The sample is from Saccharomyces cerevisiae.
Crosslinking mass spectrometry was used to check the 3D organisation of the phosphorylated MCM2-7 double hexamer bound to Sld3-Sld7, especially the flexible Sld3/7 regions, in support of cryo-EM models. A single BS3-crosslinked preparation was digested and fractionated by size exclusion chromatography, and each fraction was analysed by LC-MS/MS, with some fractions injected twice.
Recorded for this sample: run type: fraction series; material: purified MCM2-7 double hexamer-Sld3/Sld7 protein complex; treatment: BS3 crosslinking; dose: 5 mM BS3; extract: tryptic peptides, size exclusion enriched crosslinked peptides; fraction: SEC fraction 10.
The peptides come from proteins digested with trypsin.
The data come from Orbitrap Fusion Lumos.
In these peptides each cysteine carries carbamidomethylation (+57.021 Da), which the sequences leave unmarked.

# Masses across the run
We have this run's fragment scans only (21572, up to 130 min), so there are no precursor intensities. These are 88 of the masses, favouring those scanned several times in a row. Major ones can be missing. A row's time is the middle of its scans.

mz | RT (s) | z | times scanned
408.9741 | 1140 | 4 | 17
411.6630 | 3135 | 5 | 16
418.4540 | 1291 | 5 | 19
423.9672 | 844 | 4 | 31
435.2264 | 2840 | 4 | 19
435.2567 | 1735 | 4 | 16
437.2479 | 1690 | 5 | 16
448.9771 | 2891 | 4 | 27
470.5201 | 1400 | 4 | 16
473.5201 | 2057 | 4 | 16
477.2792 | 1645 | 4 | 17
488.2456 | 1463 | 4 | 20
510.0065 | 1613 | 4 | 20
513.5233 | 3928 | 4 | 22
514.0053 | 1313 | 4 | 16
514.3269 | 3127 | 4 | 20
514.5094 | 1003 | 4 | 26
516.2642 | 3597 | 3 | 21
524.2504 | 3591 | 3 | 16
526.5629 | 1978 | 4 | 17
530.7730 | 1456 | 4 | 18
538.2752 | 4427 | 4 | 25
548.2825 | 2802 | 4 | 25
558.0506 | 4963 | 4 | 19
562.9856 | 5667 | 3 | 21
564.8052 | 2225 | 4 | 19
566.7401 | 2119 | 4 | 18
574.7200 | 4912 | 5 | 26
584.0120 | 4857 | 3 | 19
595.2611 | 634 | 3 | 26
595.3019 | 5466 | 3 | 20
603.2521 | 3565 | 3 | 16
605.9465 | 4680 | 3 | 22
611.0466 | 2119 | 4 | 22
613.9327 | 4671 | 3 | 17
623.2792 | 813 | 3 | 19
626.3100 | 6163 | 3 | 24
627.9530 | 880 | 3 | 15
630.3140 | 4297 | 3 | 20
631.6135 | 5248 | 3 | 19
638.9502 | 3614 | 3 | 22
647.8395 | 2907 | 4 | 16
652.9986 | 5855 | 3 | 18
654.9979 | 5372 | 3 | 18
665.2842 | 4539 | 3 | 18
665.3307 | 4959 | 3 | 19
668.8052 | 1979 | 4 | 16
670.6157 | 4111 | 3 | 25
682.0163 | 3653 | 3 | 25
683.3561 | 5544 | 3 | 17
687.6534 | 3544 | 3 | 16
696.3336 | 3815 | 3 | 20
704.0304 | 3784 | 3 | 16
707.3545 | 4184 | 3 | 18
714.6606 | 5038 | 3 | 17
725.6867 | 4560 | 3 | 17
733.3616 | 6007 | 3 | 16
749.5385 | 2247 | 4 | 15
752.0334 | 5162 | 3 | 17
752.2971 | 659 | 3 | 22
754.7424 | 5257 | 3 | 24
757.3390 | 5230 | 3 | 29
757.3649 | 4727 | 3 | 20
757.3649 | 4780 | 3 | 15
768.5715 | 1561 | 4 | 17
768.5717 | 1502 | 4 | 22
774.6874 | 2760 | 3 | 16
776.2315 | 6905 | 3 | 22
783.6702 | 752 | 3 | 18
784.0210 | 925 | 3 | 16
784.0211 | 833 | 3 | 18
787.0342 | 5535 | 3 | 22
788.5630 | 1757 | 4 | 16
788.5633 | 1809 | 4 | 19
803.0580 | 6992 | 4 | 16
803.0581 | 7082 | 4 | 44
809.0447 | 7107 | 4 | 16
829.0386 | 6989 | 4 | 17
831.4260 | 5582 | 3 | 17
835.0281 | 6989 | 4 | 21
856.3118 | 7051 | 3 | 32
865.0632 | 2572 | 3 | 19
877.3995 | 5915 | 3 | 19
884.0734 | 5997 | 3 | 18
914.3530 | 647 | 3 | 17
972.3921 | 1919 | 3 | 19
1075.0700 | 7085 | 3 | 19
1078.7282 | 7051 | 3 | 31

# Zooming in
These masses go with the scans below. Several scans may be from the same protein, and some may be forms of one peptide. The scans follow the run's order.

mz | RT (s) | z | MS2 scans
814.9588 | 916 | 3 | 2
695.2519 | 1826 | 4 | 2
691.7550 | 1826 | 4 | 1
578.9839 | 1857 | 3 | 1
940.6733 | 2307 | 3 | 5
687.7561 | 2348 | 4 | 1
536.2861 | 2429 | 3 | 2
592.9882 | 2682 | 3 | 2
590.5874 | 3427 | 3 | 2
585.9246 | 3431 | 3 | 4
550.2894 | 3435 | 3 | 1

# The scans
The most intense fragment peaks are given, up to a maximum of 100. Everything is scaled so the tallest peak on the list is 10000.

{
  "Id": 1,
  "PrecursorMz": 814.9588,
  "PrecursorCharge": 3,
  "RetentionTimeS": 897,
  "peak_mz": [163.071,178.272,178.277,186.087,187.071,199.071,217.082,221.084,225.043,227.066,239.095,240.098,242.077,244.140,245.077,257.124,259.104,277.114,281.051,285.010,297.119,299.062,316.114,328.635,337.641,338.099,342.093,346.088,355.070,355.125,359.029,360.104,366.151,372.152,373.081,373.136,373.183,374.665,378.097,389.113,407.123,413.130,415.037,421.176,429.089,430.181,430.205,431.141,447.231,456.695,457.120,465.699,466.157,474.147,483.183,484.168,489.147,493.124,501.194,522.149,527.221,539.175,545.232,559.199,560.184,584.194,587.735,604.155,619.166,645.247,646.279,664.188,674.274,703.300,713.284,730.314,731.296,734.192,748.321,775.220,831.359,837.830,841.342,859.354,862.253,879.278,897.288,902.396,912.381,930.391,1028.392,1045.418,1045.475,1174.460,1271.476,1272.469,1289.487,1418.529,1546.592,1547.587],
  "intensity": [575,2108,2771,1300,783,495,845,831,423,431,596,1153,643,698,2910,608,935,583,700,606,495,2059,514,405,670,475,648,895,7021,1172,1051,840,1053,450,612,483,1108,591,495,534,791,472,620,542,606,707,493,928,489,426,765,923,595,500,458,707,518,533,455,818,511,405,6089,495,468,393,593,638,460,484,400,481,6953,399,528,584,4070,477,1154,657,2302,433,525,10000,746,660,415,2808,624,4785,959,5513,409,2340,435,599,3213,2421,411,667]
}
Assignments: 163.07: y2 | 186.09: GQ internal | 187.07: EG internal | 199.07: SE-H2O internal | 217.08: SE internal | 227.07: DE-H2O internal | 244.14: b2 | 245.08: DE internal | 257.12: QQ internal | 259.10: y3-H2O | 277.11: y3 | 316.11: ADE internal | 328.64: b6-H2O 2+ | 337.64: b6 2+ | 342.09: DED-H2O internal | 346.09: DDD internal | 355.13: DEQ-H2O internal | 360.10: DED internal | 366.15: b7 2+ | 372.15: QQD internal | 373.14: DEQ internal | 373.18: b3 | 378.10: DDM[Oxidation] internal | 407.12: y4-NH3 | 421.18: b8-H2O 2+ | 430.18: b8 2+ | 430.21: b4 | 431.14: EGDE internal | 456.70: b9-H2O 2+ | 465.70: b9 2+ | 474.15: QDDD internal | 489.15: DEDE internal | 493.12: DDDM[Oxidation] internal | 501.19: DEQQ internal | 522.15: y5-NH3 | 527.22: b5-H2O | 539.18: y5 | 545.23: b5 | 587.74: b11 2+ | 645.25: b12 2+ | 646.28: a6 | 674.27: b6 | 703.30: a7 | 713.28: b7-H2O | 731.30: b7 | 831.36: a8 | 837.83: b15 2+ | 841.34: b8-H2O | 859.35: b8 | 879.28: y8-H2O | 897.29: y8 | 902.40: a9 | 912.38: b9-H2O | 930.39: b9 | 1028.39: b10-NH3 | 1045.42: b10 | 1174.46: b11 | 1271.48: b12-H2O | 1272.47: b12-NH3 | 1289.49: b12 | 1418.53: b13 | 1546.59: b14 | 1547.59: b14 isotope
Likeliest peptide: RSEGDEGQADEDEQQDDDM[Oxidation]NGS, probability 0.99
Source protein: DNA replication licensing factor MCM6 (MCM6, P53091)

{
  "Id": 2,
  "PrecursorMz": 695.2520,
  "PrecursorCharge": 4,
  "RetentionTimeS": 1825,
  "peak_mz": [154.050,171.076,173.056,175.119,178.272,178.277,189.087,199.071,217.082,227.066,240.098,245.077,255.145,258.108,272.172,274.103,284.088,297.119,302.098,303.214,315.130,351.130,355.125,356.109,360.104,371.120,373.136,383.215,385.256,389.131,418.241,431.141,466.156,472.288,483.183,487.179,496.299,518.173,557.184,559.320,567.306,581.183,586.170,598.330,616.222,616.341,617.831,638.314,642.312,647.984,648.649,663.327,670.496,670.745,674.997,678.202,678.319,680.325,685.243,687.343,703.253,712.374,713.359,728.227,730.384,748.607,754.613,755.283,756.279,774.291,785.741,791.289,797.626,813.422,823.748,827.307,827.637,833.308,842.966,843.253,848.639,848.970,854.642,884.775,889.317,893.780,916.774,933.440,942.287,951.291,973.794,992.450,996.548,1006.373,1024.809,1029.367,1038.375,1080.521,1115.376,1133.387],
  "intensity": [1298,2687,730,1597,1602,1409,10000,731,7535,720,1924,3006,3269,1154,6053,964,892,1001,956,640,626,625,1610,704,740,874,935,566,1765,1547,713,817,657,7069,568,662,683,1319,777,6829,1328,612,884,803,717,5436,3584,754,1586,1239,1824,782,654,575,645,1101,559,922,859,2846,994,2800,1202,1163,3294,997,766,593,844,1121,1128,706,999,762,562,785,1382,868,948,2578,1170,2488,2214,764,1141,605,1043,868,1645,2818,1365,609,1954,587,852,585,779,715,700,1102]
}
Assignments: 173.06: GD internal | 175.12: y1 | 189.09: a2 | 199.07: b2-H2O | 217.08: b2 | 227.07: DE-H2O internal | 245.08: DE internal | 255.15: y2-NH3 | 272.17: y2 | 274.10: b3 | 284.09: EGD-H2O internal | 297.12: EGQ-H2O internal | 302.10: EGD internal | 315.13: EGQ internal | 360.10: DED internal | 371.12: b4-H2O | 385.26: y3 | 389.13: b4 | 431.14: EGDE internal | 472.29: y4 | 487.18: QQDD internal | 518.17: b5 | 557.18: b6-H2O | 559.32: y5 | 598.33: y6-H2O | 616.34: y6 | 685.24: b7-H2O | 703.25: b7 | 712.37: y7-H2O | 713.36: y7-NH3 | 730.38: y7 | 756.28: b8-H2O | 774.29: b8 | 813.42: y8-CH4SO | 889.32: b9 | 992.45: y9 | 1006.37: y18-CH4SO 2+ | 1029.37: y18-H2O 2+ | 1038.38: y18 2+ | 1115.38: b11-H2O | 1133.39: b11
Likeliest peptide: SEGDEGQADEDEQQDDDM[Oxidation]NGSSLPR with a calcium ion in place of two protons (+37.947 Da) (unlocalised), probability 0.90
Source protein: DNA replication licensing factor MCM6 (MCM6, P53091)

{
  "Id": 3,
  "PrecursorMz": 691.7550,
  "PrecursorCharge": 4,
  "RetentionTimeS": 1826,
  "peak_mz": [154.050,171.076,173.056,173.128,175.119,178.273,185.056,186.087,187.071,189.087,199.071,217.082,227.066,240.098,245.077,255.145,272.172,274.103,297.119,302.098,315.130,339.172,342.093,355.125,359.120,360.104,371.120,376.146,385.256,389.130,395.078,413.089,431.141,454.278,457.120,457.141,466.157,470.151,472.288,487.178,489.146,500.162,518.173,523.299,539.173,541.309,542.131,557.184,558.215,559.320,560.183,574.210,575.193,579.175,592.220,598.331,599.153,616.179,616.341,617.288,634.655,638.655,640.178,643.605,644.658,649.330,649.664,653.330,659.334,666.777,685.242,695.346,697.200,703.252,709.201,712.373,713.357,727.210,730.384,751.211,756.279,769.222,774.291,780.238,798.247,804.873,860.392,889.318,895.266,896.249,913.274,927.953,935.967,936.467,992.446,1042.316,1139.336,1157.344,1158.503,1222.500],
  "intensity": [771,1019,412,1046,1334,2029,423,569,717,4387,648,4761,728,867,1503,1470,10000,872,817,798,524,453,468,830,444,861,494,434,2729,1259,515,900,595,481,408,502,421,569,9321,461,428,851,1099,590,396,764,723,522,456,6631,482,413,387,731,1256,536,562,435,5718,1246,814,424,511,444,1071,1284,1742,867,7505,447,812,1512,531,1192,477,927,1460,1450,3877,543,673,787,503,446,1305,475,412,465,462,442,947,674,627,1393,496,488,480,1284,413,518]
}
Relative to scan 2, the neutral mass is about 13.99 Da lighter. Shared peaks include that scan's y1, y2, y3, y4, y5, y6, y7 and y9.
Assignments: 173.06: GD internal | 175.12: y1 | 186.09: GQ internal | 187.07: EG internal | 189.09: a2 | 199.07: b2-H2O | 217.08: b2 | 227.07: DE-H2O internal | 245.08: DE internal | 255.15: y2-NH3 | 272.17: y2 | 274.10: b3 | 302.10: EGD internal | 315.13: QAD internal | 342.09: DED-H2O internal | 359.12: QDD internal | 360.10: DED internal | 371.12: b4-H2O | 385.26: y3 | 389.13: b4 | 431.14: ADED internal | 454.28: y4-H2O | 472.29: y4 | 487.18: QQDD internal | 489.15: DEDE internal | 541.31: y5-H2O | 542.13: b5 | 559.32: y5 | 598.33: y6-H2O | 599.15: b6 | 616.34: y6 | 666.78: y12-H2O 2+ | 709.20: b7-H2O | 712.37: y7-H2O | 713.36: y7-NH3 | 727.21: b7 | 730.38: y7 | 780.24: b8-H2O | 798.25: b8 | 860.39: y8-NH3 | 895.27: b9-H2O | 896.25: b9-NH3 | 913.27: b9 | 992.45: y9 | 1042.32: b10 | 1139.34: b11-H2O | 1157.34: b11 | 1158.50: y11-CH4SO | 1222.50: y11
Likeliest peptide: SEGDEGQADEDEQQDDDM[Oxidation]NGSSLPR with an aluminium ion in place of three protons (+23.958 Da) (unlocalised), probability 0.90
Source protein: DNA replication licensing factor MCM6 (MCM6, P53091)

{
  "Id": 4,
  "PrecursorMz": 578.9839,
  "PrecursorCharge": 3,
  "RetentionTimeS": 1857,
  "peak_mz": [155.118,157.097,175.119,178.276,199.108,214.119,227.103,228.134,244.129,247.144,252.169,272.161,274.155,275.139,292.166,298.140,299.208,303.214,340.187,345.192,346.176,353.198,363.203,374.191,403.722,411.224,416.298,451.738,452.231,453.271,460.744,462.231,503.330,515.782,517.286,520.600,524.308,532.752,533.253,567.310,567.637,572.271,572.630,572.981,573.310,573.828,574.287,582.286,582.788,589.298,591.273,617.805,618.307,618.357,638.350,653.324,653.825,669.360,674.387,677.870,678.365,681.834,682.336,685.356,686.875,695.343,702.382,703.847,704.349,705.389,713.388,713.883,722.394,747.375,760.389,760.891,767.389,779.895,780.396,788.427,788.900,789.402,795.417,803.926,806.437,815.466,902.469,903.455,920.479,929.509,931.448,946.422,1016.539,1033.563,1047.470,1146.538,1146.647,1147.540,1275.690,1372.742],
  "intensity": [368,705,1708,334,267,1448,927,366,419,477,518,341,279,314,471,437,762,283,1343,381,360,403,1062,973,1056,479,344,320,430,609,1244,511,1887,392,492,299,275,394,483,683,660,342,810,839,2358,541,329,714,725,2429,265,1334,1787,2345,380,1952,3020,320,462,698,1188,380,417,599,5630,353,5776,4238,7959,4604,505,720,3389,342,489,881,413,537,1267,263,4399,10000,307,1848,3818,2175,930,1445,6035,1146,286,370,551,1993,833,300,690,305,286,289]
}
Assignments: 175.12: y1 | 199.11: PE-CO internal | 227.10: PE internal | 228.13: LN internal | 252.17: y4 2+ | 274.16: b2-H2O | 275.14: b2-NH3 | 292.17: b2 | 298.14: APE internal | 303.21: y2 | 340.19: PEL internal | 345.19: b3-H2O | 346.18: b3-NH3 | 353.20: y6 2+ | 363.20: b3 | 403.72: y7 2+ | 411.22: APEL internal | 416.30: y3 | 451.74: y8-H2O 2+ | 452.23: y8-NH3 2+ | 453.27: PELL internal | 460.74: y8 2+ | 503.33: y4 | 515.78: b9 2+ | 517.29: y9 2+ | 567.31: PELLN internal | 572.27: b5-NH3 | 572.98: parent-H2O 3+ | 573.31: parent-NH3 3+ | 573.83: y10 2+ | 589.30: b5 | 618.36: y5 | 638.35: y11 2+ | 674.39: a6 | 677.87: y12-H2O 2+ | 678.37: y12-NH3 2+ | 685.36: b6-NH3 | 686.88: y12 2+ | 702.38: b6 | 705.39: y6 | 713.39: y13-H2O 2+ | 713.88: y13-NH3 2+ | 722.39: y13 2+ | 788.43: y7-H2O | 795.42: y14-NH3 2+ | 803.93: y14 2+ | 806.44: y7 | 815.47: b7 | 902.47: y8-H2O | 903.46: y8-NH3 | 920.48: y8 | 929.51: b8 | 1016.54: y9-NH3 | 1033.56: y9 | 1146.65: y10 | 1275.69: y11 | 1372.74: y12
Likeliest peptide: KYAPELLNTSDSLKR, probability 0.99
Source protein: DNA replication licensing factor MCM6 (MCM6, P53091)

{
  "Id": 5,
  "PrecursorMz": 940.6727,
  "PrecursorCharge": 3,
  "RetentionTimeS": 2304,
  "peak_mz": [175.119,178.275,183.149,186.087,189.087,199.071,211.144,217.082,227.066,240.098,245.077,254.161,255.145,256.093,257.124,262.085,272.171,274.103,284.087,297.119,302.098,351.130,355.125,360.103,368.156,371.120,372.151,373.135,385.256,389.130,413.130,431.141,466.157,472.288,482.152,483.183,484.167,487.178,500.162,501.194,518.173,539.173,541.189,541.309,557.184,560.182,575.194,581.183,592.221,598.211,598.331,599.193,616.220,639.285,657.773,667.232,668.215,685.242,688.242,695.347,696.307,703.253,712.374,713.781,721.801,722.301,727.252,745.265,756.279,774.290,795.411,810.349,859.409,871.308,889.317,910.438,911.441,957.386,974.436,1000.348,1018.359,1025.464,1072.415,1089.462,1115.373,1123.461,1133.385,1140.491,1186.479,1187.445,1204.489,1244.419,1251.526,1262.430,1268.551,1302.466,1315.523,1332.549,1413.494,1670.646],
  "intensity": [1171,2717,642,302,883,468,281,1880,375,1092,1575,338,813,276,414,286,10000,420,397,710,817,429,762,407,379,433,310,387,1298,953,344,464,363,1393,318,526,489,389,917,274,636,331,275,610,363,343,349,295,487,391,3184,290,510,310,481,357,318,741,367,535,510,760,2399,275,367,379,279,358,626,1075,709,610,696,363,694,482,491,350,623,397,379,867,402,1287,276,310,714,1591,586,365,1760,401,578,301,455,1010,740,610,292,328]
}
Relative to scan 2, the neutral mass is about 42.02 Da heavier. Recurring here: scan 2's b7, b8, b9, b11, y1, y2, y3 and y4.
Assignments: 175.12: y1 | 183.15: LP-CO internal | 186.09: GQ internal | 189.09: a2 | 199.07: b2-H2O | 211.14: LP internal | 217.08: b2 | 227.07: DE-H2O internal | 245.08: DE internal | 254.16: y2-H2O | 255.15: y2-NH3 | 256.09: b3-H2O | 257.12: QQ internal | 262.09: M[Oxidation]N internal | 272.17: y2 | 274.10: b3 | 284.09: EGD-H2O internal | 302.10: EGD internal | 355.13: DEQ-H2O internal | 360.10: DED internal | 371.12: b4-H2O | 372.15: QQD internal | 373.14: DEQ internal | 385.26: y3 | 389.13: b4 | 431.14: EGDE internal | 472.29: y4 | 487.18: QQDD internal | 500.16: b5-H2O | 501.19: DEQQ internal | 518.17: b5 | 541.31: y5-H3PO4 | 557.18: b6-H2O | 575.19: b6 | 598.33: y6-H3PO4 | 639.29: y5 | 685.24: b7-H2O | 696.31: y6 | 703.25: b7 | 712.37: y7-H3PO4 | 756.28: b8-H2O | 774.29: b8 | 810.35: y7 | 859.41: y8-H3PO4 | 871.31: b9-H2O | 889.32: b9 | 957.39: y8 | 974.44: y9-H3PO4 | 1000.35: b10-H2O | 1018.36: b10 | 1072.42: y9 | 1089.46: y10-H3PO4 | 1115.37: b11-H2O | 1133.39: b11 | 1187.45: y10 | 1204.49: y11-H3PO4 | 1244.42: b12-H2O | 1262.43: b12 | 1302.47: y11 | 1332.55: y12-H3PO4 | 1413.49: y12-NH3
Likeliest peptide: SEGDEGQADEDEQQDDDM[Oxidation]NGS[Phospho]SLPR, probability 0.98
Source protein: DNA replication licensing factor MCM6 (MCM6, P53091)

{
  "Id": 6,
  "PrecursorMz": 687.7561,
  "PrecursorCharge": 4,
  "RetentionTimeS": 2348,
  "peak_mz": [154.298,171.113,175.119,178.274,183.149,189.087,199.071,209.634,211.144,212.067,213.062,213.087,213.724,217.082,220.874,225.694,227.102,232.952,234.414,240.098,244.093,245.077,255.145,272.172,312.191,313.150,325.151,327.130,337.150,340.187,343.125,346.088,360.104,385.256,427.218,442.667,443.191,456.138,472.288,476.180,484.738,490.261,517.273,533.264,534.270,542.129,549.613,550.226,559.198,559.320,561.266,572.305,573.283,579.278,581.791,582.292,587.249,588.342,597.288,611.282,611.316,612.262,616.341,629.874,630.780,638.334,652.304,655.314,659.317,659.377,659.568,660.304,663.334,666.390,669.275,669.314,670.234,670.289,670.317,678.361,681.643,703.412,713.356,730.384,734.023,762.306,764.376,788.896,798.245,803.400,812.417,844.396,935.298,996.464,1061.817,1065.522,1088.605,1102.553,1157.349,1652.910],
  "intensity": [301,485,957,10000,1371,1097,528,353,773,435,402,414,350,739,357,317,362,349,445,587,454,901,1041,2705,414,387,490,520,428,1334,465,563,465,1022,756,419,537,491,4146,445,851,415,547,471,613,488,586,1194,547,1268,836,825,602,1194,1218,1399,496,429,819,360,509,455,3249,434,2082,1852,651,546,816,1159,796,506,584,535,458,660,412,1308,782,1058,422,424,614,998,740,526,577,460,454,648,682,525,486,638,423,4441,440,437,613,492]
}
Assignments: 175.12: y1 | 189.09: a2 | 199.07: b2-H2O | 217.08: b2 | 255.15: y2-NH3 | 272.17: y2 | 346.09: DDD internal | 360.10: DED internal | 385.26: y3 | 472.29: y4 | 542.13: b5 | 559.32: y5 | 616.34: y6 | 713.36: y7-NH3 | 730.38: y7 | 798.25: b8 | 844.40: y8-NH3 | 1157.35: b11
Likeliest peptide: SEGDEGQADEDEQQDDDMNGSSLPR + an aluminium ion in place of three protons (+23.958 Da) (site open), probability 0.40; else anything else, probability 0.60
Source protein: DNA replication licensing factor MCM6 (MCM6, P53091), if the peptide is right

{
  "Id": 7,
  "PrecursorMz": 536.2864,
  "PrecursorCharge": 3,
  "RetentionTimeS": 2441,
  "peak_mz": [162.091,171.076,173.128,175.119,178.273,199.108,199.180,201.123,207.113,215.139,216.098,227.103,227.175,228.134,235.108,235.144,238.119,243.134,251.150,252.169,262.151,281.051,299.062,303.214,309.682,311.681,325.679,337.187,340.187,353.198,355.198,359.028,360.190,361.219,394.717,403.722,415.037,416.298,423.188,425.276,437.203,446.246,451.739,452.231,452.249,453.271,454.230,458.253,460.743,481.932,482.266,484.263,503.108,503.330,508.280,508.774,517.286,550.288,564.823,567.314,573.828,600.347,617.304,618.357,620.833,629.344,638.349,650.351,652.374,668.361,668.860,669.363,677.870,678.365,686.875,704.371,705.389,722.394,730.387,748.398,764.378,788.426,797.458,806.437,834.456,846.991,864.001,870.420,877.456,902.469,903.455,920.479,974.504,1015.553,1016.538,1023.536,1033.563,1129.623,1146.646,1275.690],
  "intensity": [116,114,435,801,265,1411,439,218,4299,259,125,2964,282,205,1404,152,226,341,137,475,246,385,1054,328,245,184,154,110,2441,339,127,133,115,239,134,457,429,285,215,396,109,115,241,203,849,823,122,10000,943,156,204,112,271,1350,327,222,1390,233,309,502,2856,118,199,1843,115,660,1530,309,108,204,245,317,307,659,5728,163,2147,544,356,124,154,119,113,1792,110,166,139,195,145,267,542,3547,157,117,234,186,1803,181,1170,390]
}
Relative to scan 4, the neutral mass is about 128.09 Da lighter. Recurring here: scan 4's y9, y9 2+, y10, y10 2+, y11, y11 2+, y12 2+ and y13 2+. Shifted by that mass: scan 4's b3 to 235.11 (b2 here).
Assignments: 173.13: SL-CO internal | 175.12: y1 | 199.11: PE-CO internal | 199.18: LL-CO internal | 201.12: SL internal | 207.11: a2 | 215.14: EL-CO internal | 216.10: NT internal | 227.10: PE internal | 227.18: LL internal | 228.13: LN internal | 235.11: b2 | 243.13: EL internal | 252.17: y4 2+ | 303.21: y2 | 309.68: y5 2+ | 340.19: PEL internal | 353.20: y6 2+ | 394.72: y7-H2O 2+ | 403.72: y7 2+ | 416.30: y3 | 451.74: y8-H2O 2+ | 452.23: y8-NH3 2+ | 453.27: PELL internal | 458.25: y12 3+ | 460.74: y8 2+ | 481.93: y13 3+ | 482.27: y13 3+ isotope | 503.33: y4 | 508.28: y9-H2O 2+ | 508.77: y9-NH3 2+ | 517.29: y9 2+ | 564.82: y10-H2O 2+ | 567.31: PELLN internal | 573.83: y10 2+ | 600.35: y5-H2O | 618.36: y5 | 629.34: y11-H2O 2+ | 638.35: y11 2+ | 668.36: PELLNT internal | 669.36: b6-H2O | 677.87: y12-H2O 2+ | 678.37: y12-NH3 2+ | 686.88: y12 2+ | 705.39: y6 | 722.39: y13 2+ | 788.43: y7-H2O | 806.44: y7 | 902.47: b8 | 903.46: y8-NH3 | 920.48: y8 | 1015.55: y9-H2O | 1016.54: y9-NH3 | 1033.56: y9 | 1129.62: y10-NH3 | 1146.65: y10 | 1275.69: y11
Likeliest peptide: YAPELLNTSDSLKR, probability 0.99
Source protein: DNA replication licensing factor MCM6 (MCM6, P53091)

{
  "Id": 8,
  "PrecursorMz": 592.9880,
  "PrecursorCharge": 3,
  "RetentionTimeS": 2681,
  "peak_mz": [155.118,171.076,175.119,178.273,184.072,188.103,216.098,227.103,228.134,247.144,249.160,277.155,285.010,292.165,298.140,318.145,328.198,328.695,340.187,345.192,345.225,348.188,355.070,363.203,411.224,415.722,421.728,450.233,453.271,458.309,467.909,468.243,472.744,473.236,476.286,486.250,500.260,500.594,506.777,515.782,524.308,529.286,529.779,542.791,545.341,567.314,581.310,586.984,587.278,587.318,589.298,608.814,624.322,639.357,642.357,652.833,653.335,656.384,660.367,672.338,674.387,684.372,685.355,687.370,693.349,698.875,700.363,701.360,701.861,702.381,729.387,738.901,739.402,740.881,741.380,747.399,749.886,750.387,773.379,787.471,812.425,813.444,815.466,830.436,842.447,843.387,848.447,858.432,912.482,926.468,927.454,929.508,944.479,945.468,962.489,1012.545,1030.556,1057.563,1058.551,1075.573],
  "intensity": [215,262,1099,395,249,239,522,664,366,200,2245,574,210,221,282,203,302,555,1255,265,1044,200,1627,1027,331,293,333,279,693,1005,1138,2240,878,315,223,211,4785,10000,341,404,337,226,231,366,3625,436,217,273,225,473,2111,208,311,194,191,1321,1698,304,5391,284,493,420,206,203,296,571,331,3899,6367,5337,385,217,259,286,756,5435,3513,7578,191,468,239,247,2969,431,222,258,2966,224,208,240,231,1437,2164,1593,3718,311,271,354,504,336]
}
Relative to scan 4, the neutral mass is about 42.01 Da heavier. The peaks in common include that scan's b2, b3, b5, b6, b7, b8, b9 2+ and y1. Moved by the same mass: scan 4's y2 to 345.23, y3 to 458.31, y4 to 545.34, y5 to 660.37, y6 to 747.40.
Assignments: 175.12: y1 | 188.10: NT-CO internal | 216.10: NT internal | 227.10: PE internal | 228.13: LN internal | 292.17: b2 | 298.14: APE internal | 328.20: y2-NH3 | 340.19: PEL internal | 345.19: b3-H2O | 345.23: y2 | 363.20: b3 | 411.22: APEL internal | 415.72: y7-H2O 2+ | 453.27: PELL internal | 458.31: y3 | 472.74: y8-H2O 2+ | 473.24: y8-NH3 2+ | 506.78: b9-H2O 2+ | 515.78: b9 2+ | 529.29: y9-H2O 2+ | 529.78: y9-NH3 2+ | 545.34: y4 | 567.31: PELLN internal | 586.98: parent-H2O 3+ | 587.32: parent-NH3 3+ | 589.30: b5 | 642.36: y5-H2O | 660.37: y5 | 674.39: a6 | 684.37: b6-H2O | 685.36: b6-NH3 | 698.88: y12-H2O 2+ | 702.38: b6 | 729.39: y6-H2O | 747.40: y6 | 787.47: a7 | 815.47: b7 | 830.44: y7-H2O | 848.45: y7 | 912.48: b8-NH3 | 929.51: b8 | 944.48: y8-H2O | 945.47: y8-NH3 | 962.49: y8 | 1012.55: b9-H2O | 1030.56: b9 | 1057.56: y9-H2O | 1058.55: y9-NH3 | 1075.57: y9
Likeliest peptide: KYAPELLNTSDSLK[Acetyl]R, probability 0.90
Source protein: DNA replication licensing factor MCM6 (MCM6, P53091)

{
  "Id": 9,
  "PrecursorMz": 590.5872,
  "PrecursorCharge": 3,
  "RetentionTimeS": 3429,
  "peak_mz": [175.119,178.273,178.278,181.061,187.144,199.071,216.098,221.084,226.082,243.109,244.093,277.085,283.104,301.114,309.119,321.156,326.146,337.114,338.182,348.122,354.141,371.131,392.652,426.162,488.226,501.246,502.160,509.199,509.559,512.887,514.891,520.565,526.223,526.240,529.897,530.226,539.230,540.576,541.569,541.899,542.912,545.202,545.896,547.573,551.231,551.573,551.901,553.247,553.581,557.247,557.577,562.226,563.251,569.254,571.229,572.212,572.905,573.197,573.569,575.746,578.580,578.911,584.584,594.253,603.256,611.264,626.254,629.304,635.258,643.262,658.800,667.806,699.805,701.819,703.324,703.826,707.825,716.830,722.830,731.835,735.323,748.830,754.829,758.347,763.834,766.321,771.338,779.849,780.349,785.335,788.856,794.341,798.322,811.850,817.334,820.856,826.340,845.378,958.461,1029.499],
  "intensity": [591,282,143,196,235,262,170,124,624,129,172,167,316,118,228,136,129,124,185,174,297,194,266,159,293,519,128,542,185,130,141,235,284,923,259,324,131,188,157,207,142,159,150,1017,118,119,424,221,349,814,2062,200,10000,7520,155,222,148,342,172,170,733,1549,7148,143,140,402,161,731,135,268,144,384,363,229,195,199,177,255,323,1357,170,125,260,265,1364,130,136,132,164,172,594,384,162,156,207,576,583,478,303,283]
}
Assignments: no ion series assigned
Likeliest peptide: unidentified

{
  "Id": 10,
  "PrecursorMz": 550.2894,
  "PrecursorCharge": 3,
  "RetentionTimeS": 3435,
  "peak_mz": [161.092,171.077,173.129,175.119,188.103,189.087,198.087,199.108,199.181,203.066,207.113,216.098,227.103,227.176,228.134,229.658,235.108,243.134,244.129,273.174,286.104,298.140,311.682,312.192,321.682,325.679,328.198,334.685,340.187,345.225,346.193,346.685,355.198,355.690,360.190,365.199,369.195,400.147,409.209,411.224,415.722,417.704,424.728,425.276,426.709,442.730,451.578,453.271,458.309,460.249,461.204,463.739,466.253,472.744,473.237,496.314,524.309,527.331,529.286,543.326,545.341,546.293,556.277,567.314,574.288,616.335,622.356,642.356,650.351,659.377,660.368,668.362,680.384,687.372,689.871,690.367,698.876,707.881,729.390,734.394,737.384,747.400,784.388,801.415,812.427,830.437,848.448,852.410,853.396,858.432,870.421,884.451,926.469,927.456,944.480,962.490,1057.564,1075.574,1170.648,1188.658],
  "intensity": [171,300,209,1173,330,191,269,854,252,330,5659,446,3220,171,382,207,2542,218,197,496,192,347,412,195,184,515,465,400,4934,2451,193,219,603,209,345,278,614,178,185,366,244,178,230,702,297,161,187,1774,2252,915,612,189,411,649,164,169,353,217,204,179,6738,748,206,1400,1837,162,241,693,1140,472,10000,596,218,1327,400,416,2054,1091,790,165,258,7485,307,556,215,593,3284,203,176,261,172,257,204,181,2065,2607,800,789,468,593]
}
Relative to scan 7, the neutral mass is about 42.01 Da heavier. Recurring here: scan 7's b2 and y1. Moved by the same mass, divided by the ion's charge: that scan's y2 to 345.23, y3 to 458.31, y4 to 545.34, y4 2+ to 273.17, y5 to 660.37.
Assignments: 161.09: TS-CO internal | 171.08: TS-H2O internal | 175.12: y1 | 188.10: NT-CO internal | 189.09: TS internal | 198.09: NT-H2O internal | 199.11: PE-CO internal | 199.18: LL-CO internal | 203.07: SD internal | 207.11: a2 | 216.10: NT internal | 227.10: PE internal | 227.18: LL internal | 228.13: LN internal | 229.66: y3 2+ | 235.11: b2 | 243.13: EL internal | 273.17: y4 2+ | 298.14: APE internal | 321.68: y5-H2O 2+ | 328.20: y2-NH3 | 340.19: PEL internal | 345.23: y2 | 365.20: y6-H2O 2+ | 411.22: APEL internal | 415.72: y7-H2O 2+ | 424.73: y7 2+ | 453.27: PELL internal | 458.31: y3 | 461.20: b4 | 472.74: y8-H2O 2+ | 473.24: y8-NH3 2+ | 527.33: y4-H2O | 529.29: y9-H2O 2+ | 545.34: y4 | 546.29: a5 | 556.28: b5-H2O | 567.31: PELLN internal | 574.29: b5 | 642.36: y5-H2O | 650.35: y11-H2O 2+ | 659.38: a6 | 660.37: y5 | 668.36: PELLNT internal | 687.37: b6 | 698.88: y12-H2O 2+ | 707.88: y12 2+ | 729.39: y6-H2O | 734.39: y13-H2O 2+ | 747.40: y6 | 784.39: b7-NH3 | 801.42: b7 | 830.44: y7-H2O | 848.45: y7 | 884.45: b8-H2O | 944.48: y8-H2O | 962.49: y8 | 1057.56: y9-H2O | 1075.57: y9 | 1170.65: y10-H2O | 1188.66: y10
Likeliest peptide: YAPELLNTSDSLK[Acetyl]R, probability 0.90
Source protein: DNA replication licensing factor MCM6 (MCM6, P53091)

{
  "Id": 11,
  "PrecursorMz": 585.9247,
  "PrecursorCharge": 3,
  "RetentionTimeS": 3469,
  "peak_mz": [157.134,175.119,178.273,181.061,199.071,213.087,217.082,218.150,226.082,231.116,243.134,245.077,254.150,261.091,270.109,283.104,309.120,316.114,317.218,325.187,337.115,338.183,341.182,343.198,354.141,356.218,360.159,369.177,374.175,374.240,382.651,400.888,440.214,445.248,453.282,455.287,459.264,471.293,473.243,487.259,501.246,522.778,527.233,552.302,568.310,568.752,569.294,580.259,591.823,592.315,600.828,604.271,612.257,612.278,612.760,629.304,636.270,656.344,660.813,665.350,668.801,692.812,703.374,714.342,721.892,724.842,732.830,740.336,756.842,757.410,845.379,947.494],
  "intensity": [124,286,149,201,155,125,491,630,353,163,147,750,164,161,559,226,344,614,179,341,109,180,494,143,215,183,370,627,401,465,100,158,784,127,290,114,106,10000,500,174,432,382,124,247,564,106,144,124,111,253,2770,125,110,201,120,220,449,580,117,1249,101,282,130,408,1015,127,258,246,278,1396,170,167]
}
Assignments: 175.12: y1 | 226.08: b2-H2O | 283.10: b3-H2O | 338.18: y2 | 354.14: b4-H2O | 382.65: y5-H2O 2+ | 501.25: y3 | 527.23: y8 2+ | 604.27: y10-CH4SO 2+ | 612.28: y4-NH3 | 629.30: y4 | 636.27: y10 2+ | 660.81: y11-CH4SO 2+ | 692.81: y11 2+ | 724.84: y13-CH4SO 2+ | 756.84: y13 2+
Likeliest peptide: ENGALAM[Oxidation]AISEQYYR and an aluminium ion in place of three protons (+23.958 Da), position not fixed by the fragments, probability 0.40; else anything else, probability 0.60
Source protein: DNA replication licensing factor MCM6 (MCM6, P53091), if the peptide is right

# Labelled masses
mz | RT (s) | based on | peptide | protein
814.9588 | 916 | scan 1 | RSEGDEGQADEDEQQDDDM[Oxidation]NGS | MCM6
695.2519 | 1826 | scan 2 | SEGDEGQADEDEQQDDDM[Oxidation]NGSSLPR plus a calcium ion in place of two protons (+37.947 Da), site not determined | MCM6
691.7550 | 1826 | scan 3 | SEGDEGQADEDEQQDDDM[Oxidation]NGSSLPR with an aluminium ion in place of three protons (+23.958 Da) (unlocalised) | MCM6
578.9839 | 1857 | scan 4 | KYAPELLNTSDSLKR | MCM6
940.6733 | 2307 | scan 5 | SEGDEGQADEDEQQDDDM[Oxidation]NGS[Phospho]SLPR | MCM6
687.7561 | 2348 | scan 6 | SEGDEGQADEDEQQDDDMNGSSLPR + an aluminium ion in place of three protons (+23.958 Da) (site open) (only a guess) | MCM6, if the peptide is right
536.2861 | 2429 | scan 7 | YAPELLNTSDSLKR | MCM6
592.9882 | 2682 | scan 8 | KYAPELLNTSDSLK[Acetyl]R | MCM6
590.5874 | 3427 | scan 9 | unknown | -
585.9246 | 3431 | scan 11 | ENGALAM[Oxidation]AISEQYYR plus an aluminium ion in place of three protons (+23.958 Da), site not determined (only a guess) | MCM6, if the peptide is right
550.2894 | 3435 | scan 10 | YAPELLNTSDSLK[Acetyl]R | MCM6

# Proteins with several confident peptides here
- Scans 1, 2, 3, 4, 5, 7, 8 and 10: 4 peptides of DNA replication licensing factor MCM6 (MCM6, P53091). These scans cover residues 191-230 of its 1017 residues. Scans 6 and 11 may belong here too.